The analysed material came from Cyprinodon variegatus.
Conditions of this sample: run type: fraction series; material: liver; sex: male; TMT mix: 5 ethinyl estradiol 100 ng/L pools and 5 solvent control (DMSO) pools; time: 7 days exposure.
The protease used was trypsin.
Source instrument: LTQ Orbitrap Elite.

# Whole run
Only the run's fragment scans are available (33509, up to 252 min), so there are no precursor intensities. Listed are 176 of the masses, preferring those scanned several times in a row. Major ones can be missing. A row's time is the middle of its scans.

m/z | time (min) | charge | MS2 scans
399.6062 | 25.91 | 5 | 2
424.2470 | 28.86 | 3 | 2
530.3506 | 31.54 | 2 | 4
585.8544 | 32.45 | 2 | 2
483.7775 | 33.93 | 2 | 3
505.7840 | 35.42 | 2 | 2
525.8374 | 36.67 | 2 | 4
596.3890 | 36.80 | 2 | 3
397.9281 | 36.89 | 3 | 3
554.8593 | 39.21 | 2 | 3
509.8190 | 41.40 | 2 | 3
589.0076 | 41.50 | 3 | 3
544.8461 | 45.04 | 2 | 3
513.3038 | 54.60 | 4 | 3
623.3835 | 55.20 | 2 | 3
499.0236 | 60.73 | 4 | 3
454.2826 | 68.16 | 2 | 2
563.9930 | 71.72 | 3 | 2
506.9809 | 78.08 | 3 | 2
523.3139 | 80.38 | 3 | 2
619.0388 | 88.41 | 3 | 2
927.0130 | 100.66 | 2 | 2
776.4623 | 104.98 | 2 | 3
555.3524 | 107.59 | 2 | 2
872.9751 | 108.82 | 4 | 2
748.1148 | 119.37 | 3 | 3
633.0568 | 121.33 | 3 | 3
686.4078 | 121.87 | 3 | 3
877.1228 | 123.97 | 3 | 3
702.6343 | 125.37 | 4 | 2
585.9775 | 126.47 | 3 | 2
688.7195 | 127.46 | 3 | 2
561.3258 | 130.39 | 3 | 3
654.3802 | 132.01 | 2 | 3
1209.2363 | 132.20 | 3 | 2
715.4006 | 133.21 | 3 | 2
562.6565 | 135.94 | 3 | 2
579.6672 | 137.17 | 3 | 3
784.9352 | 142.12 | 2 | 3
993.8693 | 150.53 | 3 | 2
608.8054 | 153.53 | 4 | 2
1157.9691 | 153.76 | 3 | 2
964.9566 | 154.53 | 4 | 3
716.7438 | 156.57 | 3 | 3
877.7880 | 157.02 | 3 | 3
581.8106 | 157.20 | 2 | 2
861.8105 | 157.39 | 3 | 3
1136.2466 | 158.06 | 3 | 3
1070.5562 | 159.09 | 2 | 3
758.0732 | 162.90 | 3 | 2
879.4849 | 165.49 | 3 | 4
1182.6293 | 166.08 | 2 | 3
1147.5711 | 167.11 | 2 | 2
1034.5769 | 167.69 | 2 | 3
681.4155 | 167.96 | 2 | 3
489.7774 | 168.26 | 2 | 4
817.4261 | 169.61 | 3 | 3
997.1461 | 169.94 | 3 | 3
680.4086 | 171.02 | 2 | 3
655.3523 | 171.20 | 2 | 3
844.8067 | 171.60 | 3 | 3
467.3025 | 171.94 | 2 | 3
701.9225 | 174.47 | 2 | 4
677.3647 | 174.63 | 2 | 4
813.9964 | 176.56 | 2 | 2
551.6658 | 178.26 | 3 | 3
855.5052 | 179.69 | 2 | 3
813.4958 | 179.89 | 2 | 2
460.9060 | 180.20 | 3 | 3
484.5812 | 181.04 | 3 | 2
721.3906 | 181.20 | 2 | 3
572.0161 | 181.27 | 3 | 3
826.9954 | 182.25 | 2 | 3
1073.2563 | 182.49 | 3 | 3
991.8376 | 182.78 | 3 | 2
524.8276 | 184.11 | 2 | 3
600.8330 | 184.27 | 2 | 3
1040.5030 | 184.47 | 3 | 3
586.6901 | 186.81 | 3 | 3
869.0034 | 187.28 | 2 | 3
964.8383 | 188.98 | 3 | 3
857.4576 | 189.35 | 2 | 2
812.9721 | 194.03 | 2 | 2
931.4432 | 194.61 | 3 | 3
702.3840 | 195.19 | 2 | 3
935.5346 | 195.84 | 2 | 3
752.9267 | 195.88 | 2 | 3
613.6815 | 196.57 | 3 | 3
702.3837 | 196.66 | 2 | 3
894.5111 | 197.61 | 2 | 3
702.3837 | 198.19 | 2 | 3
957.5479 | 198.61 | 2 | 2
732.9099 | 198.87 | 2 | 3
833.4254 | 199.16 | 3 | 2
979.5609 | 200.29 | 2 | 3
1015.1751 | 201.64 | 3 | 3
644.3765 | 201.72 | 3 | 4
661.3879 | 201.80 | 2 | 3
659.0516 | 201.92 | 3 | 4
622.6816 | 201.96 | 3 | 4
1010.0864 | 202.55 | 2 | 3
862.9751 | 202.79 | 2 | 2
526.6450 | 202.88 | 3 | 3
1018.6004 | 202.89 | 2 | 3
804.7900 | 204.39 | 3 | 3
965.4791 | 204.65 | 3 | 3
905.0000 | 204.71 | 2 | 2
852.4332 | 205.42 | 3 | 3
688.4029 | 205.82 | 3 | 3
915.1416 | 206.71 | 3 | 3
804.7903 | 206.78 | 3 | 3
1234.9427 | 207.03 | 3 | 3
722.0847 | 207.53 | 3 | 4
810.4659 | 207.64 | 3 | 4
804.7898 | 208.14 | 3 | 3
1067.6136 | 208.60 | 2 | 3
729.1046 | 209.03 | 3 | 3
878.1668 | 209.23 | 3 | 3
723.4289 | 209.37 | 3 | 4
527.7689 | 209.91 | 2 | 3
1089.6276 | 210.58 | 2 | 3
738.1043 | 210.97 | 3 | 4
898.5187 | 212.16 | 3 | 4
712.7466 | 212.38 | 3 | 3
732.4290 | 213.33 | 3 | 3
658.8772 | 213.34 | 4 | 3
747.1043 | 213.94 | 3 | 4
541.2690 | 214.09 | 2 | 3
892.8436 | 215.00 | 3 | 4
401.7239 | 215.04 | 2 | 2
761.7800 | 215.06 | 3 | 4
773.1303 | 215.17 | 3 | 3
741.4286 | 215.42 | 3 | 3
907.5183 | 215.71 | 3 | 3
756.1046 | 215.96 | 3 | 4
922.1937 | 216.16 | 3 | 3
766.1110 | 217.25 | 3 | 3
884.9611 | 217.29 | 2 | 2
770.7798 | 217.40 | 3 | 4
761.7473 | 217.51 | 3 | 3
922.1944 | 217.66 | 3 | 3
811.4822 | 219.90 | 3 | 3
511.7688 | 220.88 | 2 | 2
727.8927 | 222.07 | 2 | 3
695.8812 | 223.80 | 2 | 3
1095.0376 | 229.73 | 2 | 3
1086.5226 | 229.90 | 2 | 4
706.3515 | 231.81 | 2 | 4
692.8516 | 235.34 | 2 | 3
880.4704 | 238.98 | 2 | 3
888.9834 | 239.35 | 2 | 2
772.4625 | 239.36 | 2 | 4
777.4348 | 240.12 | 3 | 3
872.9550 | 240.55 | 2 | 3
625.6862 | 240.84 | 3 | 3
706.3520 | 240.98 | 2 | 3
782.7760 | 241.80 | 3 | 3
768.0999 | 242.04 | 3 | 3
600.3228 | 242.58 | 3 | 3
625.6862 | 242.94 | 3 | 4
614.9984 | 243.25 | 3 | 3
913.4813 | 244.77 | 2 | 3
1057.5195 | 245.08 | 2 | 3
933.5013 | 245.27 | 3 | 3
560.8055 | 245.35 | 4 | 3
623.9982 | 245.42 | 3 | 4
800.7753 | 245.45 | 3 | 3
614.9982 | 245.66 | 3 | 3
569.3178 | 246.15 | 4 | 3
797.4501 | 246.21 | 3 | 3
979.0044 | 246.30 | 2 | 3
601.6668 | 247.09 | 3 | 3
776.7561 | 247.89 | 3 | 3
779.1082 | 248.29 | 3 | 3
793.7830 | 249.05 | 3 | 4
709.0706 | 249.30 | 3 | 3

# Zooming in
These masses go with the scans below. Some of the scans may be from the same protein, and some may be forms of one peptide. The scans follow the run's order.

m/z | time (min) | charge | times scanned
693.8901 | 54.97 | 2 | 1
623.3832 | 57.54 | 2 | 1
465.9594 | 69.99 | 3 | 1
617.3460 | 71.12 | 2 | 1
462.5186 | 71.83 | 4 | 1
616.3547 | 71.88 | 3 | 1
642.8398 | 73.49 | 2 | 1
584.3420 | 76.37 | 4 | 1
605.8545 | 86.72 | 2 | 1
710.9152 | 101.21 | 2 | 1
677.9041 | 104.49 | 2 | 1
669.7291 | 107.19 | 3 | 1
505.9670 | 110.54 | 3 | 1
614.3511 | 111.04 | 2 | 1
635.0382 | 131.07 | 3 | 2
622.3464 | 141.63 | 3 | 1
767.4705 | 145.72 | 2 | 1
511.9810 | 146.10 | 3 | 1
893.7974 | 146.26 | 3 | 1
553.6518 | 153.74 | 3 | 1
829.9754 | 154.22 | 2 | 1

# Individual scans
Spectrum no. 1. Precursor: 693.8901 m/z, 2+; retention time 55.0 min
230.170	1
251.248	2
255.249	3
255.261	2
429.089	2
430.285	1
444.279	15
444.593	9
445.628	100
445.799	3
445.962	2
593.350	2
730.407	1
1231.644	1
Annotation:
ion	m/z
b2	430.285
b3	593.350
b4	730.407
whole tag	230.170
Possible sequences: {"[TMT6plex]-TVYHLQPSGR": 0.90}

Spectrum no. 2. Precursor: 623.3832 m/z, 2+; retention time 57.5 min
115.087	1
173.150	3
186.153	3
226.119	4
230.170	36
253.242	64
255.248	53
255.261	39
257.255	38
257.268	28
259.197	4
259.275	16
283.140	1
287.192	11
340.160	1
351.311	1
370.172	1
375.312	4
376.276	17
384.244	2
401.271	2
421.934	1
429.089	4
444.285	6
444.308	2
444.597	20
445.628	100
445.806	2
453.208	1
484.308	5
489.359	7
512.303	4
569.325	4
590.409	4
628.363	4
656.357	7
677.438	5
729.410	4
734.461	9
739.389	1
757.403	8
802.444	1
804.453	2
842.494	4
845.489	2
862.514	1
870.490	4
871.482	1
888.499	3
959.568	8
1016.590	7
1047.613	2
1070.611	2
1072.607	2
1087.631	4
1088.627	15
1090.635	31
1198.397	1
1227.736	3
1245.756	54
Annotation:
ion	m/z
y1	376.276
y2	489.359
y3	590.409
y4	677.438
y5	734.461
y6	862.514
y7	959.568
b1	287.192
b2	384.244
b3	512.303
b4	569.325
b5	656.357
b6	757.403
b7	870.490
y6-NH3	845.489
b6-H2O	739.389
a1	259.197
a3	484.308
a5	628.363
a6	729.410
a7	842.494
precursor	1245.756
whole tag	230.170
Possible sequences: {"[TMT6plex]-GPQGSTIK[TMT6plex]": 0.99}

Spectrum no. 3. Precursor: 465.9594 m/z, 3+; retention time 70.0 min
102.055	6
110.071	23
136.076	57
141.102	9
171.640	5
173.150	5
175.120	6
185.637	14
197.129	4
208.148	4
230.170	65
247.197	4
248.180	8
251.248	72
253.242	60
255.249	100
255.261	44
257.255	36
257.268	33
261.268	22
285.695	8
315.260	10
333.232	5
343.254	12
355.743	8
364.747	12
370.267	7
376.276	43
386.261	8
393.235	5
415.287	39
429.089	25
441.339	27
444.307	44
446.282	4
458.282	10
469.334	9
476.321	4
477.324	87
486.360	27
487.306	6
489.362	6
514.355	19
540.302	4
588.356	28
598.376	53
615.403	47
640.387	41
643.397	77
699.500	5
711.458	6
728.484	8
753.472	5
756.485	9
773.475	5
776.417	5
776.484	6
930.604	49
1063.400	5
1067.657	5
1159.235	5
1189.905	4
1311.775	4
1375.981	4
Annotation:
ion	m/z
y1	376.276
b2	415.287
b2(2+)	208.148
b4	615.403
b5	728.484
b5(2+)	364.747
b6(2+)	446.282
y2-H2O	487.306
b4-NH3	598.376
b5-NH3	711.458
b5-H2O(2+)	355.743
Imm-E	102.055
Imm-Y	136.076
whole tag	230.170
Possible sequences: {"K[TMT6plex]GTVLYEK[TMT6plex]": 0.50, "[TMT6plex]-KGTVLYEK[TMT6plex]": 0.05}

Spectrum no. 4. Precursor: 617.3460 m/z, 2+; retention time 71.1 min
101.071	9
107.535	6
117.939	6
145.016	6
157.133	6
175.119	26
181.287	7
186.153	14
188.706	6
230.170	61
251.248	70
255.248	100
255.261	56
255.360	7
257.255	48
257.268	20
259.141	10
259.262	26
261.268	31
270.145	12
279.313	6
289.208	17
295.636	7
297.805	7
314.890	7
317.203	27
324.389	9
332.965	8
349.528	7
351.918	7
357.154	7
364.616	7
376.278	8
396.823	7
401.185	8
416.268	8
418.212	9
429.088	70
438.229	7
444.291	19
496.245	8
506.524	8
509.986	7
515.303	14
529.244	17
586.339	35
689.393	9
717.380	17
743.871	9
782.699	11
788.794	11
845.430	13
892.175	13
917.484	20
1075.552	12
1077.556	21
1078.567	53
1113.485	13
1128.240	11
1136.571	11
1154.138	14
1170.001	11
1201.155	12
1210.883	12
Annotation:
ion	m/z
y1	175.119
y8	917.484
b1	317.203
b3	515.303
b4	586.339
b5	717.380
b6	845.430
y2-NH3	259.141
a1	289.208
Imm-Q	101.071
whole tag	230.170
Possible sequences: {"[TMT6plex]-SPTAMQITR": 0.98}

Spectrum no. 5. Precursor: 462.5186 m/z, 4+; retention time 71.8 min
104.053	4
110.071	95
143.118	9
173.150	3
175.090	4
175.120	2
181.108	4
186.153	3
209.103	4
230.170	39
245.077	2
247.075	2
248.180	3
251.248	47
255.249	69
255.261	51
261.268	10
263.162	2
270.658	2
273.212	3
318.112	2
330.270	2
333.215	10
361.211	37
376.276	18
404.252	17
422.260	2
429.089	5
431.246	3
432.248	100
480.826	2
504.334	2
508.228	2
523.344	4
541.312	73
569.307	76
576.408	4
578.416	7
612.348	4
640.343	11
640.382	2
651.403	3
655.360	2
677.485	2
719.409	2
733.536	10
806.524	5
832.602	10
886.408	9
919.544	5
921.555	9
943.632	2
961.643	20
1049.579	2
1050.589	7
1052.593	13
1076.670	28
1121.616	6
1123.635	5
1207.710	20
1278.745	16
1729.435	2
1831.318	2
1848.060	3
Annotation:
ion	m/z
y1	376.276
y2	733.536
y3	832.602
y4	961.643
y5	1076.670
y6	1207.710
y7	1278.745
b1	361.211
b2	432.248
b3	569.307
b4	640.343
b6	886.408
b7(2+)	508.228
y4-H2O	943.632
a1	333.215
a2	404.252
a3	541.312
a4	612.348
int AH-CO	181.108
int AH	209.103
int DE	245.077
int MD	247.075
int AMD	318.112
Imm-M	104.053
Imm-H	110.071
whole tag	230.170
Possible sequences: {"[TMT6plex]-MAHAMDEVK[TMT6plex]K[TMT6plex]": 0.99}

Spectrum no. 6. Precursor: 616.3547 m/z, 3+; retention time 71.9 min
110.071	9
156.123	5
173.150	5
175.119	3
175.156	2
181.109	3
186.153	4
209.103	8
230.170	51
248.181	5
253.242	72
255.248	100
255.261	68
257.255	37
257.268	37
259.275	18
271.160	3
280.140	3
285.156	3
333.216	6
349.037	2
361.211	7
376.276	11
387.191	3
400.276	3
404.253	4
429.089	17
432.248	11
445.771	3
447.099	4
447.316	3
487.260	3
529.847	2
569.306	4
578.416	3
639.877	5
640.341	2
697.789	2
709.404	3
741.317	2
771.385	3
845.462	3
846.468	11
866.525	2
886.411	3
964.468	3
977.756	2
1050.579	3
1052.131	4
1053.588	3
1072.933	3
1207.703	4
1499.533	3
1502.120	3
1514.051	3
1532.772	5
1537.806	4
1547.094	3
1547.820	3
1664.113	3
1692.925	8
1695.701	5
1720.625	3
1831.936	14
The same neutral mass as scan 5, at another charge and at about the same time. Shared peaks include scan 5's b1, b2, b3, b4, b6, y1 and y6.
Annotation:
ion	m/z
y1	376.276
y6	1207.703
y7(2+)	639.877
b1	361.211
b2	432.248
b3	569.306
b3(2+)	285.156
b4	640.341
b5	771.385
b6	886.411
a1	333.216
a2	404.253
Imm-H	110.071
whole tag	230.170
Possible sequences: {"[TMT6plex]-MAHAMDEVK[TMT6plex]K[TMT6plex]": 0.90}

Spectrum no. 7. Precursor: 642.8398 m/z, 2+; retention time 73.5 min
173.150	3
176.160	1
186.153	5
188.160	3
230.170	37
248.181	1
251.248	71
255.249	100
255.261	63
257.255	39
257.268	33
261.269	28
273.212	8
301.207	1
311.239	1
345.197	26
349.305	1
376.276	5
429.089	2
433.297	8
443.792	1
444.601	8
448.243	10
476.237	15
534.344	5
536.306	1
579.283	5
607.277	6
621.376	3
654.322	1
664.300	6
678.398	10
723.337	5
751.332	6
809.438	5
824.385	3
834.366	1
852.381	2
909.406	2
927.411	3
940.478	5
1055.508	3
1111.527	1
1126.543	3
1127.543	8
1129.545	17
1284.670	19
Annotation:
ion	m/z
y1	376.276
y2	433.297
y3	534.344
y4	621.376
y5	678.398
y6	809.438
y7	940.478
b1	345.197
b2	476.237
b3	607.277
b4	664.300
b5	751.332
b6	852.381
b7	909.406
b6-H2O	834.366
a2	448.243
a3	579.283
a5	723.337
a6	824.385
precursor	1284.670
whole tag	230.170
Possible sequences: {"[TMT6plex]-DMMGSTGK[TMT6plex]": 0.99}

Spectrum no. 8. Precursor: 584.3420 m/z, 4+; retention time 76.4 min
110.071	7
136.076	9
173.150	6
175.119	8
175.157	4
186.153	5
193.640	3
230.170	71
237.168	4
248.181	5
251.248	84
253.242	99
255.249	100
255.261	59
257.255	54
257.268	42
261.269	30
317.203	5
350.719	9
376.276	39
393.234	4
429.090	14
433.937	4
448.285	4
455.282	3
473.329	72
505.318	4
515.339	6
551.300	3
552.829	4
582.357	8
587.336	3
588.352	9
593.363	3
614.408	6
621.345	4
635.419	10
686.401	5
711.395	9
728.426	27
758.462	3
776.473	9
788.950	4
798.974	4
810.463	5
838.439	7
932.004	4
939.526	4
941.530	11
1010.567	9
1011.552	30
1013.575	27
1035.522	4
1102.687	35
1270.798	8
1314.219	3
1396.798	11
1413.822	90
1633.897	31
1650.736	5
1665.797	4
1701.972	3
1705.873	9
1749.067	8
Annotation:
ion	m/z
y1	376.276
y2	473.329
y2(2+)	237.168
y3	588.352
y5	758.462
y13(2+)	939.526
b1(2+)	193.640
b5	728.426
b7	941.530
b9	1413.822
b10(2+)	788.950
b11	1633.897
b13(3+)	621.345
b4-NH3	582.357
b5-NH3	711.395
b6-NH3	810.463
b9-NH3	1396.798
int NK[TMT6plex]D	587.336
int VNK[TMT6plex]D	686.401
Imm-Y	136.076
whole tag	230.170
Possible sequences: {"[TMT6plex]-RAAAEVNK[TMT6plex]DYGLDPK[TMT6plex]": 0.99}

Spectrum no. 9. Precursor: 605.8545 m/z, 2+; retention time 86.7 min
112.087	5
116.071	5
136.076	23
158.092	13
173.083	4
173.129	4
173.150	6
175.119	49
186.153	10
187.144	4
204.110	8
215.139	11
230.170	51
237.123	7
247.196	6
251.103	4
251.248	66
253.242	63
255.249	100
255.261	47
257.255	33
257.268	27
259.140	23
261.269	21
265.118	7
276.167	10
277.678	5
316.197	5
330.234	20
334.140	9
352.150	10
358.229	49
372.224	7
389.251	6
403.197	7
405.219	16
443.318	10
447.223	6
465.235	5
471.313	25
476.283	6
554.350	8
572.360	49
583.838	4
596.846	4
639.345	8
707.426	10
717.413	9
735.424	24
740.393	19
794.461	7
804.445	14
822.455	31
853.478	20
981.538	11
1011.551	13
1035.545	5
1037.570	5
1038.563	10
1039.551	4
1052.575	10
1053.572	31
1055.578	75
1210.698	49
Annotation:
ion	m/z
y1	175.119
y2	276.167
y3	389.251
y4	476.283
y5	639.345
y6	740.393
y7	853.478
b1	358.229
b2	471.313
b3	572.360
b4	735.424
b5	822.455
y1-NH3	158.092
y2-NH3	259.140
y3-NH3	372.224
b3-H2O	554.350
b4-H2O	717.413
b5-H2O	804.445
a1	330.234
a2	443.318
a4	707.426
a5	794.461
precursor-H2O(2+)	596.846
precursor	1210.698
int TYS-H2O	334.140
int TYS	352.150
int ITYS	465.235
Imm-R-NH3	112.087
Imm-Y	136.076
whole tag	230.170
Possible sequences: {"[TMT6plex]-QITYSLTR": 0.99}

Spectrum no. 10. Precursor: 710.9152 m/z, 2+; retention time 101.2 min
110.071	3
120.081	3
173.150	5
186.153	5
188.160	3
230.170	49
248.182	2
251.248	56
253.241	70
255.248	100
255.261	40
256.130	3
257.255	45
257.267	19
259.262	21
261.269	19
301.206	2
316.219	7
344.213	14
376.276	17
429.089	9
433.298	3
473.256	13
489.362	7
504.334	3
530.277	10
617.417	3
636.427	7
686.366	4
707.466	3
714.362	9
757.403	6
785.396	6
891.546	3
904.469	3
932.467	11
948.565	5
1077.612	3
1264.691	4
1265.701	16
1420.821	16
Annotation:
ion	m/z
y1	376.276
y2	489.362
y3	636.427
y4	707.466
y6	891.546
y7	948.565
y8	1077.612
b1	344.213
b2	473.256
b3	530.277
b5	714.362
b6	785.396
b7	932.467
a1	316.219
a5	686.366
a6	757.403
a7	904.469
precursor	1420.821
Imm-F	120.081
whole tag	230.170
Possible sequences: {"[TMT6plex]-NEGPSAFLK[TMT6plex]": 0.99}

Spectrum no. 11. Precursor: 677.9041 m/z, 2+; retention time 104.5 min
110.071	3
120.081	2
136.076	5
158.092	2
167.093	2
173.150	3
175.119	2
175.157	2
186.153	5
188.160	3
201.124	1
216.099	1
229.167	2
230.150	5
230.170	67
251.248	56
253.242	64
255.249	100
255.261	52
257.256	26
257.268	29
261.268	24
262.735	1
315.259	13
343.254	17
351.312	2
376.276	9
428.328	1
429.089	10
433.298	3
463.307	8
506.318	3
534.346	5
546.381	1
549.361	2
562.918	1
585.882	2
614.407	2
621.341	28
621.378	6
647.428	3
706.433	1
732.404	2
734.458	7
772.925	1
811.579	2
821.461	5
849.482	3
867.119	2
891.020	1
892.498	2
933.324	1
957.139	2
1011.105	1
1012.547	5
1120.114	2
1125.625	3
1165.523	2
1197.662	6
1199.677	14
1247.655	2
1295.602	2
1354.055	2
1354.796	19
Annotation:
ion	m/z
y1	376.276
y2	463.307
y3	534.346
y4	621.378
y5	734.458
y6	849.482
y7	1012.547
b1	343.254
b2	506.318
b3	621.341
b5	821.461
b6	892.498
a1	315.259
precursor	1354.796
Imm-Y	136.076
whole tag	230.170
Possible sequences: {"[TMT6plex]-LYDISASK[TMT6plex]": 0.99}

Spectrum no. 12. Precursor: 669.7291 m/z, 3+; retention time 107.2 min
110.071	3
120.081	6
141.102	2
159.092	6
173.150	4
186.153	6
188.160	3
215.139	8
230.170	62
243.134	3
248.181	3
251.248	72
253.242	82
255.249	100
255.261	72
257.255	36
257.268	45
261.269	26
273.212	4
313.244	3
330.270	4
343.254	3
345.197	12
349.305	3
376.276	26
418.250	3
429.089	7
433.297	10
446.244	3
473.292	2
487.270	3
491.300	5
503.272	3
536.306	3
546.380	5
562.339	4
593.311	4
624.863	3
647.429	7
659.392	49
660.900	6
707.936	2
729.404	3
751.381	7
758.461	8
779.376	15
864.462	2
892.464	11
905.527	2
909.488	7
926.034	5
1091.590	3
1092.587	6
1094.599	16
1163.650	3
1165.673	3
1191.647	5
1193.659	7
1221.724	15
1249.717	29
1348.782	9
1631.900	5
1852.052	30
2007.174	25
Annotation:
ion	m/z
y1	376.276
y2	491.300
y3	562.339
y4	659.392
y5	758.461
y9(2+)	707.936
b1	345.197
b2	446.244
b3	593.311
b5	779.376
b6	892.464
b7	1249.717
b8	1348.782
b11	1631.900
y2-H2O	473.292
a2	418.250
a5	751.381
a6	864.462
a7	1221.724
precursor	2007.174
Imm-F	120.081
whole tag	230.170
Possible sequences: {"[TMT6plex]-DTFGELK[TMT6plex]VPADK[TMT6plex]": 0.99}

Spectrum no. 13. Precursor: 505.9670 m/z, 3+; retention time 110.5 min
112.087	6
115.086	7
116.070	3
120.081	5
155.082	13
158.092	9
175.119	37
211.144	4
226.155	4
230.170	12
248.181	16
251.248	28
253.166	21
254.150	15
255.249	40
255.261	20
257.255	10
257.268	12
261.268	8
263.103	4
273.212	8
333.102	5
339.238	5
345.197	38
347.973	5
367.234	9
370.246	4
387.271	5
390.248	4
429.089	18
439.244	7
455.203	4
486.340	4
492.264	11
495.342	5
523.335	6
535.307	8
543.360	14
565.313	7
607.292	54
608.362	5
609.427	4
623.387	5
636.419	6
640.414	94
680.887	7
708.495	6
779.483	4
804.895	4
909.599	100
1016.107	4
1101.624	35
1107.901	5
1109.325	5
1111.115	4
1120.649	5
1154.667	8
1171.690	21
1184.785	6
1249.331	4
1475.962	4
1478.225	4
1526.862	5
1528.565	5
Annotation:
ion	m/z
y1	175.119
y3	387.271
y4	486.340
y5	543.360
y6	640.414
y8	909.599
y10	1171.690
b1	345.197
b2	492.264
b3	607.292
b8(2+)	565.313
y1-NH3	158.092
y3-NH3	370.246
y6-NH3	623.387
y7-NH3	779.483
y7-NH3(2+)	390.248
y10-NH3	1154.667
int PG	155.082
int PGV	254.150
int FD	263.103
int PGVI	367.234
Imm-R-NH3	112.087
Imm-F	120.081
whole tag	230.170
Possible sequences: {"[TMT6plex]-N[Deamidated]FDLRPGVIVR": 0.99}

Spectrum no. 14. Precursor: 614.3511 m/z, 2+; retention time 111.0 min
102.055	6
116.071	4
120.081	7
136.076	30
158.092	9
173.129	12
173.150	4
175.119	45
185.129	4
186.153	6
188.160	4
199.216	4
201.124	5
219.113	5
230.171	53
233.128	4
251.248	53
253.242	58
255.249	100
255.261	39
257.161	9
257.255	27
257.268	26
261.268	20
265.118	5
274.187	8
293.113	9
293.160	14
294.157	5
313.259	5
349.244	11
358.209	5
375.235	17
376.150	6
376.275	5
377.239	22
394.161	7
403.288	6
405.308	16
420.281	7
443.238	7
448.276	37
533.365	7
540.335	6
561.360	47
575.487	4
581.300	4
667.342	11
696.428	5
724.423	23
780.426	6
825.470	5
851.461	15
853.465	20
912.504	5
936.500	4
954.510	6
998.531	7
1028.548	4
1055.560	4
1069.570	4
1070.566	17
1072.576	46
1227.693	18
Annotation:
ion	m/z
y1	175.119
y2	274.187
y3	375.235
y5	667.342
y6	780.426
y7	851.461
b1	377.239
b2	448.276
b3	561.360
b4	724.423
b5	853.465
b6	954.510
y1-NH3	158.092
y2-NH3	257.161
y3-NH3	358.209
b6-H2O	936.500
a1	349.244
a2	420.281
a3	533.365
a4	696.428
a5	825.470
precursor	1227.693
int YET-H2O	376.150
int YET	394.161
Imm-E	102.055
Imm-F	120.081
Imm-Y	136.076
whole tag	230.171
Possible sequences: {"[TMT6plex]-FAIYETVR": 0.99}

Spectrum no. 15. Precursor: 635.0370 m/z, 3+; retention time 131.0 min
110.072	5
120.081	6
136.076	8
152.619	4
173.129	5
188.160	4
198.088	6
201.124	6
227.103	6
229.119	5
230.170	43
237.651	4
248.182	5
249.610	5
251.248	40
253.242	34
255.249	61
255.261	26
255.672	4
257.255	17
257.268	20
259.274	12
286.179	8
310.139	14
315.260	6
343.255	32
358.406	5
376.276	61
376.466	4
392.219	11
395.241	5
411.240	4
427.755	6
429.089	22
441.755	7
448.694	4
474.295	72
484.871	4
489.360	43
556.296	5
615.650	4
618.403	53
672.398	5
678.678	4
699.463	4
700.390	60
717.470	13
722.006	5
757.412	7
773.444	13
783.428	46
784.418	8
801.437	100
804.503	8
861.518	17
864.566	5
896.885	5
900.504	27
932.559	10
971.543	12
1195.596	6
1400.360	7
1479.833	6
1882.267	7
Annotation:
ion	m/z
y1	376.276
y2	489.360
y3	618.403
y4	717.470
y5	804.503
y6	861.518
y7	932.559
b1	343.255
b2	474.295
b4	700.390
b5	801.437
b6	900.504
b7	971.543
y4-H2O	699.463
b5-H2O	783.428
a1	315.260
a4	672.398
a5	773.444
int TV-CO	173.129
int TV	201.124
int PE	227.103
int VE	229.119
whole tag	230.170
Possible sequences: {"[TMT6plex]-LMPETVAAGSVEIK[TMT6plex]": 0.99}

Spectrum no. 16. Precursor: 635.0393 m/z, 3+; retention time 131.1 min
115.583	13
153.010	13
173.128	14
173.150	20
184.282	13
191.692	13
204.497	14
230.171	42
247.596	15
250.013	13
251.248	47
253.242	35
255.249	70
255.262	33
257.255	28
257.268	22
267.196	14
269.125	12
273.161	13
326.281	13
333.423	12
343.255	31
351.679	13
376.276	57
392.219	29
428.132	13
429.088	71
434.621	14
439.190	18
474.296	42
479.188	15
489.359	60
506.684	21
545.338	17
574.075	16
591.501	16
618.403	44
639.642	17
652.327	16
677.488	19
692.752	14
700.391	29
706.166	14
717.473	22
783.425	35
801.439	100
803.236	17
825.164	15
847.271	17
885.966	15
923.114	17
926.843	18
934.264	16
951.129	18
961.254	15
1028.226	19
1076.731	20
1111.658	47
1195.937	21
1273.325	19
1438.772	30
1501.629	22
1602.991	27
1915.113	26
The same precursor as scan 15 and at about the same time. Shared peaks include scan 15's b1, b2, b4, b5, y1, y2, y3 and y4.
Annotation:
ion	m/z
y1	376.276
y2	489.359
y3	618.403
y4	717.473
b1	343.255
b2	474.296
b4	700.391
b5	801.439
b5-H2O	783.425
whole tag	230.171
Possible sequences: {"[TMT6plex]-LMPETVAAGSVEIK[TMT6plex]": 0.99}

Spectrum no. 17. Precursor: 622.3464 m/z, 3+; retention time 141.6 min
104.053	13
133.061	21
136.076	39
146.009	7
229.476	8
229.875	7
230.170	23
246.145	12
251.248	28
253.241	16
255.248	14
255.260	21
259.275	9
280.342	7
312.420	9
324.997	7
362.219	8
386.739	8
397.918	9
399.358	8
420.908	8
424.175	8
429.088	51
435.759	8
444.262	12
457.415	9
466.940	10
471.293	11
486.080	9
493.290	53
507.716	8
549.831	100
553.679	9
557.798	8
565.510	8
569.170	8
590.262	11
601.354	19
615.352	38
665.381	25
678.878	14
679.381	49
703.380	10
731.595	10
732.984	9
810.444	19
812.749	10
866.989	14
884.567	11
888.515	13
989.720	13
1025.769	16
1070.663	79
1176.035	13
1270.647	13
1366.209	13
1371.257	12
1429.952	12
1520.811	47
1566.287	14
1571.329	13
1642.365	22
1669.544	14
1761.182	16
Annotation:
ion	m/z
y1	133.061
y2	246.145
b4	888.515
b5(2+)	493.290
b6(2+)	549.831
b7(2+)	615.352
b8(2+)	679.381
b9	1520.811
b10(2+)	810.444
b11(2+)	866.989
b4-H2O(2+)	435.759
Imm-M	104.053
Imm-Y	136.076
whole tag	230.170
Possible sequences: {"[TMT6plex]-GK[TMT6plex]EDPLMQYVLN": 0.99}

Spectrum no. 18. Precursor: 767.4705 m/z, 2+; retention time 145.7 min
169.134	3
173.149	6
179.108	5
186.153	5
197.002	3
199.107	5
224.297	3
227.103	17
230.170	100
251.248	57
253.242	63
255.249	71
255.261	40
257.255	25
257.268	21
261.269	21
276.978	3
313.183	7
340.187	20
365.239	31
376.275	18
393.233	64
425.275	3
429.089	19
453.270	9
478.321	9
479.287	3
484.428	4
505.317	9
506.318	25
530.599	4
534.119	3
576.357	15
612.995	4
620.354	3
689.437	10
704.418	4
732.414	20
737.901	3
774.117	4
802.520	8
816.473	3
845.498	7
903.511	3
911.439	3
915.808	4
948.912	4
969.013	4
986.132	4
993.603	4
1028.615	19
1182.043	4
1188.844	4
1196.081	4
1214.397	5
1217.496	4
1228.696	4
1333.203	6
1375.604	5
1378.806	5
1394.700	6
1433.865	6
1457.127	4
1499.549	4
Annotation:
ion	m/z
y1	376.275
y2	505.317
y3	576.357
y4	689.437
y5	802.520
y7	1028.615
b1	393.233
b2	506.318
b4	732.414
b5	845.498
a1	365.239
a2	478.321
a4	704.418
int LPE	340.187
int LPEL	453.270
whole tag	230.170
Possible sequences: {"[TMT6plex]-YLPELLAEK[TMT6plex]": 0.99}

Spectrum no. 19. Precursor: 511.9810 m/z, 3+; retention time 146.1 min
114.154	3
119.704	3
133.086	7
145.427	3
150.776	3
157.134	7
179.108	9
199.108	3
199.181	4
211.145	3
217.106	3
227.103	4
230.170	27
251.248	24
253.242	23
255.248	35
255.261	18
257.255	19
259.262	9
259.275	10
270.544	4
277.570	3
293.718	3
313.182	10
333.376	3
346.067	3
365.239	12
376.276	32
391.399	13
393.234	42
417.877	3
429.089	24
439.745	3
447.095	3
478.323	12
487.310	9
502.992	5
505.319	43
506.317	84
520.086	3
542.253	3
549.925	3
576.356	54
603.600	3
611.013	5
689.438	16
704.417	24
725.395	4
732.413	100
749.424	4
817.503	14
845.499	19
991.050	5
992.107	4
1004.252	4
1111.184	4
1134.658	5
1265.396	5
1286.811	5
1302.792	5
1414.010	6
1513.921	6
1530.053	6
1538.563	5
Same neutral mass as scan 18, at another charge and at about the same time. The peaks in common include scan 18's b1, b2, b4, b5, y1, y2, y3 and y4.
Annotation:
ion	m/z
y1	376.276
y2	505.319
y3	576.356
y4	689.438
b1	393.234
b2	506.317
b4	732.413
b5	845.499
y2-H2O	487.310
a1	365.239
a2	478.323
a4	704.417
a5	817.503
int PE-CO	199.108
int LP	211.145
int PE	227.103
whole tag	230.170
Possible sequences: {"[TMT6plex]-YLPELLAEK[TMT6plex]": 0.99}

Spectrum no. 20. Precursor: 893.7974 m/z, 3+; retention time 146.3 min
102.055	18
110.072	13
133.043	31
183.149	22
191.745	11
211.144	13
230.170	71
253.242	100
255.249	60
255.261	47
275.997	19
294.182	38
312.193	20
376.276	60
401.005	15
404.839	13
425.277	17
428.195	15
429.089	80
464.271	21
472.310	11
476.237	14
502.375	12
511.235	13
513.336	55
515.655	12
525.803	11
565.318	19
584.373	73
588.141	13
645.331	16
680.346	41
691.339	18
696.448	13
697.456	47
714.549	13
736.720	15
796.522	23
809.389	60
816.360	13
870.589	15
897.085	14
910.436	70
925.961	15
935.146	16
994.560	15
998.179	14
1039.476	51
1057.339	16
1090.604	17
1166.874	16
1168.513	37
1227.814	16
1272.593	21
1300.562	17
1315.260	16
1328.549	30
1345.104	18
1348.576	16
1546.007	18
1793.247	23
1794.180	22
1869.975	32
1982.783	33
Annotation:
ion	m/z
y1	376.276
y2	513.336
y3	584.373
y4	697.456
y5	796.522
b2	464.271
b3	565.318
b4	680.346
b5	809.389
b6	910.436
b7	1039.476
b8	1168.513
b9	1328.549
a9	1300.562
int PLT-H2O	294.182
int PLT	312.193
int PLTI	425.277
Imm-E	102.055
Imm-H	110.072
Imm-C(cam)	133.043
whole tag	230.170
Possible sequences: {"[TMT6plex]-YATDETEEC[Carbamidomethyl]MPLTIVLAHK[TMT6plex]": 0.99}

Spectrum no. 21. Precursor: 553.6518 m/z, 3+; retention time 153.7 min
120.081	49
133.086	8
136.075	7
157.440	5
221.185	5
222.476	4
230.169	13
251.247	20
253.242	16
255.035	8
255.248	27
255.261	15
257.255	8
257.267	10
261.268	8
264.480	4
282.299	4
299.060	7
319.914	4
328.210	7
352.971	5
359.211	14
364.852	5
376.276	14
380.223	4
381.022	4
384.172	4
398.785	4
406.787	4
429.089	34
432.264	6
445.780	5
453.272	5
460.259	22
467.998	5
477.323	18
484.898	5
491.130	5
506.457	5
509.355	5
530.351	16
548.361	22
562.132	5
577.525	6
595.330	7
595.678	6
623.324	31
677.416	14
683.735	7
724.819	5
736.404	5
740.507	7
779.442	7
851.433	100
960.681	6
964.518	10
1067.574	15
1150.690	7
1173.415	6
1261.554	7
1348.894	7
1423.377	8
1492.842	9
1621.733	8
Annotation:
ion	m/z
y1	376.276
y2	477.323
y3	548.361
b1	359.211
b2	460.259
b3	623.324
b4	736.404
b5	851.433
b6	964.518
y3-H2O	530.351
y4-H2O	677.416
y6-H2O(2+)	453.272
a2	432.264
a3	595.330
Imm-F	120.081
Imm-Y	136.075
whole tag	230.169
Possible sequences: {"[TMT6plex]-ETYLDLFATK[TMT6plex]": 0.99}

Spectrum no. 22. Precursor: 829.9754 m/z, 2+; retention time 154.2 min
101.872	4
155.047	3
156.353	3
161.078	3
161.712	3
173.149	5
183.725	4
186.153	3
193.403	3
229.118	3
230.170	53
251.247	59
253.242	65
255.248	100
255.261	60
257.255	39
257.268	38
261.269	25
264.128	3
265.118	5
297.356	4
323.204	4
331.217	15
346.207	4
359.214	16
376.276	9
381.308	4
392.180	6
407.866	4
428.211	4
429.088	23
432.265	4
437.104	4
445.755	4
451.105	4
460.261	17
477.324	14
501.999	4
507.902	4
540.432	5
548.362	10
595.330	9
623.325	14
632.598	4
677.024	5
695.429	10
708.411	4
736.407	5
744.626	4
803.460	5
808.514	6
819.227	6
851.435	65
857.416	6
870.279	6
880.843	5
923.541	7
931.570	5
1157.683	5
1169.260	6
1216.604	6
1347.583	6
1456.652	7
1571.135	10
Same neutral mass as scan 21, in a different charge state and at about the same time. Recurring here: that scan's b1, b2, b3, b4, b5, y1, y2 and y3.
Annotation:
ion	m/z
y1	376.276
y2	477.324
y3	548.362
y4	695.429
y5	808.514
y6	923.541
b1	359.214
b2	460.261
b3	623.325
b4	736.407
b5	851.435
a1	331.217
a2	432.265
a3	595.330
a4	708.411
int YLD	392.180
whole tag	230.170
Possible sequences: {"[TMT6plex]-ETYLDLFATK[TMT6plex]": 0.99}

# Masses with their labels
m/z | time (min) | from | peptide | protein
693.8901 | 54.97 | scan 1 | [TMT6plex]-TVYHLQPSGR | S-adenosylmethionine synthase (A0A3Q2E5V5)
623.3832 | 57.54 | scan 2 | [TMT6plex]-GPQGSTIK[TMT6plex] | KH domain-containing, RNA-binding, signal transduction-associated protein 1 (A0A3Q2FUE2)
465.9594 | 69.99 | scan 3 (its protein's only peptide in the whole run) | K[TMT6plex]GTVLYEK[TMT6plex] (only a guess) | Coronin (A0A3Q2CVV6), if the peptide is right (rests on one peptide)
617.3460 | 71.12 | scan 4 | [TMT6plex]-SPTAMQITR | Mitochondrial glutamate carrier 1 (A0A3Q2CF16)
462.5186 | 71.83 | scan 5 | [TMT6plex]-MAHAMDEVK[TMT6plex]K[TMT6plex] | KH domain-containing, RNA-binding, signal transduction-associated protein 1 (A0A3Q2FUE2)
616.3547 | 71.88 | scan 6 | [TMT6plex]-MAHAMDEVK[TMT6plex]K[TMT6plex] | KH domain-containing, RNA-binding, signal transduction-associated protein 1 (A0A3Q2FUE2)
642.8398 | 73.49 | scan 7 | [TMT6plex]-DMMGSTGK[TMT6plex] | Mitochondrial dicarboxylate carrier (A0A3Q2D7N2)
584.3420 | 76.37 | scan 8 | [TMT6plex]-RAAAEVNK[TMT6plex]DYGLDPK[TMT6plex] | Fumarate lyase N-terminal domain-containing protein (A0A3Q2G996)
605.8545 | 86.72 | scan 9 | [TMT6plex]-QITYSLTR | Mitochondrial dicarboxylate carrier (A0A3Q2D7N2)
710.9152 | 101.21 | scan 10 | [TMT6plex]-NEGPSAFLK[TMT6plex] | Mitochondrial glutamate carrier 1 (A0A3Q2CF16)
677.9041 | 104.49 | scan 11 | [TMT6plex]-LYDISASK[TMT6plex] | Nodal modulator (A0A3Q2EG50)
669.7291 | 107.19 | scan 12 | [TMT6plex]-DTFGELK[TMT6plex]VPADK[TMT6plex] | Fumarate lyase N-terminal domain-containing protein (A0A3Q2G996)
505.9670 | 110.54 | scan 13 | [TMT6plex]-N[Deamidated]FDLRPGVIVR | S-adenosylmethionine synthase (A0A3Q2E5V5)
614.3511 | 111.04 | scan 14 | [TMT6plex]-FAIYETVR | Mitochondrial dicarboxylate carrier (A0A3Q2D7N2)
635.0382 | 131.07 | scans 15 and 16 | [TMT6plex]-LMPETVAAGSVEIK[TMT6plex] | Mitochondrial glutamate carrier 1 (A0A3Q2CF16)
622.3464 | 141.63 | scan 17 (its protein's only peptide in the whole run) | [TMT6plex]-GK[TMT6plex]EDPLMQYVLN | Catechol-O-methyltransferase domain containing 1 (A0A3Q2DIW1) (rests on one peptide)
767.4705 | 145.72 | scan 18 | [TMT6plex]-YLPELLAEK[TMT6plex] | KH domain-containing, RNA-binding, signal transduction-associated protein 1 (A0A3Q2FUE2)
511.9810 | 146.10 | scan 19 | [TMT6plex]-YLPELLAEK[TMT6plex] | KH domain-containing, RNA-binding, signal transduction-associated protein 1 (A0A3Q2FUE2)
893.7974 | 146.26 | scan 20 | [TMT6plex]-YATDETEEC[Carbamidomethyl]MPLTIVLAHK[TMT6plex] | S-adenosylmethionine synthase (A0A3Q2E5V5)
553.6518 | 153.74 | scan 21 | [TMT6plex]-ETYLDLFATK[TMT6plex] | KH domain-containing, RNA-binding, signal transduction-associated protein 1 (A0A3Q2FUE2)
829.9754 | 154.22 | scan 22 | [TMT6plex]-ETYLDLFATK[TMT6plex] | KH domain-containing, RNA-binding, signal transduction-associated protein 1 (A0A3Q2FUE2)

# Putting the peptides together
- Scans 1, 13 and 20: 3 peptides of S-adenosylmethionine synthase (A0A3Q2E5V5). These scans cover residues 133-151, 232-241 and 344-354 of its 387 residues.
- Scans 2, 5, 6, 18, 19, 21 and 22: 4 peptides of KH domain-containing, RNA-binding, signal transduction-associated protein 1 (A0A3Q2FUE2). These scans cover residues 6-14, 47-56, 82-89 and 148-157 of its 371 residues.
- Scans 4, 10, 15 and 16: 3 peptides of Mitochondrial glutamate carrier 1 (A0A3Q2CF16). These scans cover residues 142-164 and 267-275 of its 312 residues.
- Scans 7, 9 and 14: 3 peptides of Mitochondrial dicarboxylate carrier (A0A3Q2D7N2). These scans cover residues 70-93 of its 286 residues.
- Scans 8 and 12: 2 peptides of Fumarate lyase N-terminal domain-containing protein (A0A3Q2G996). These scans cover residues 44-55 and 90-104 of its 137 residues.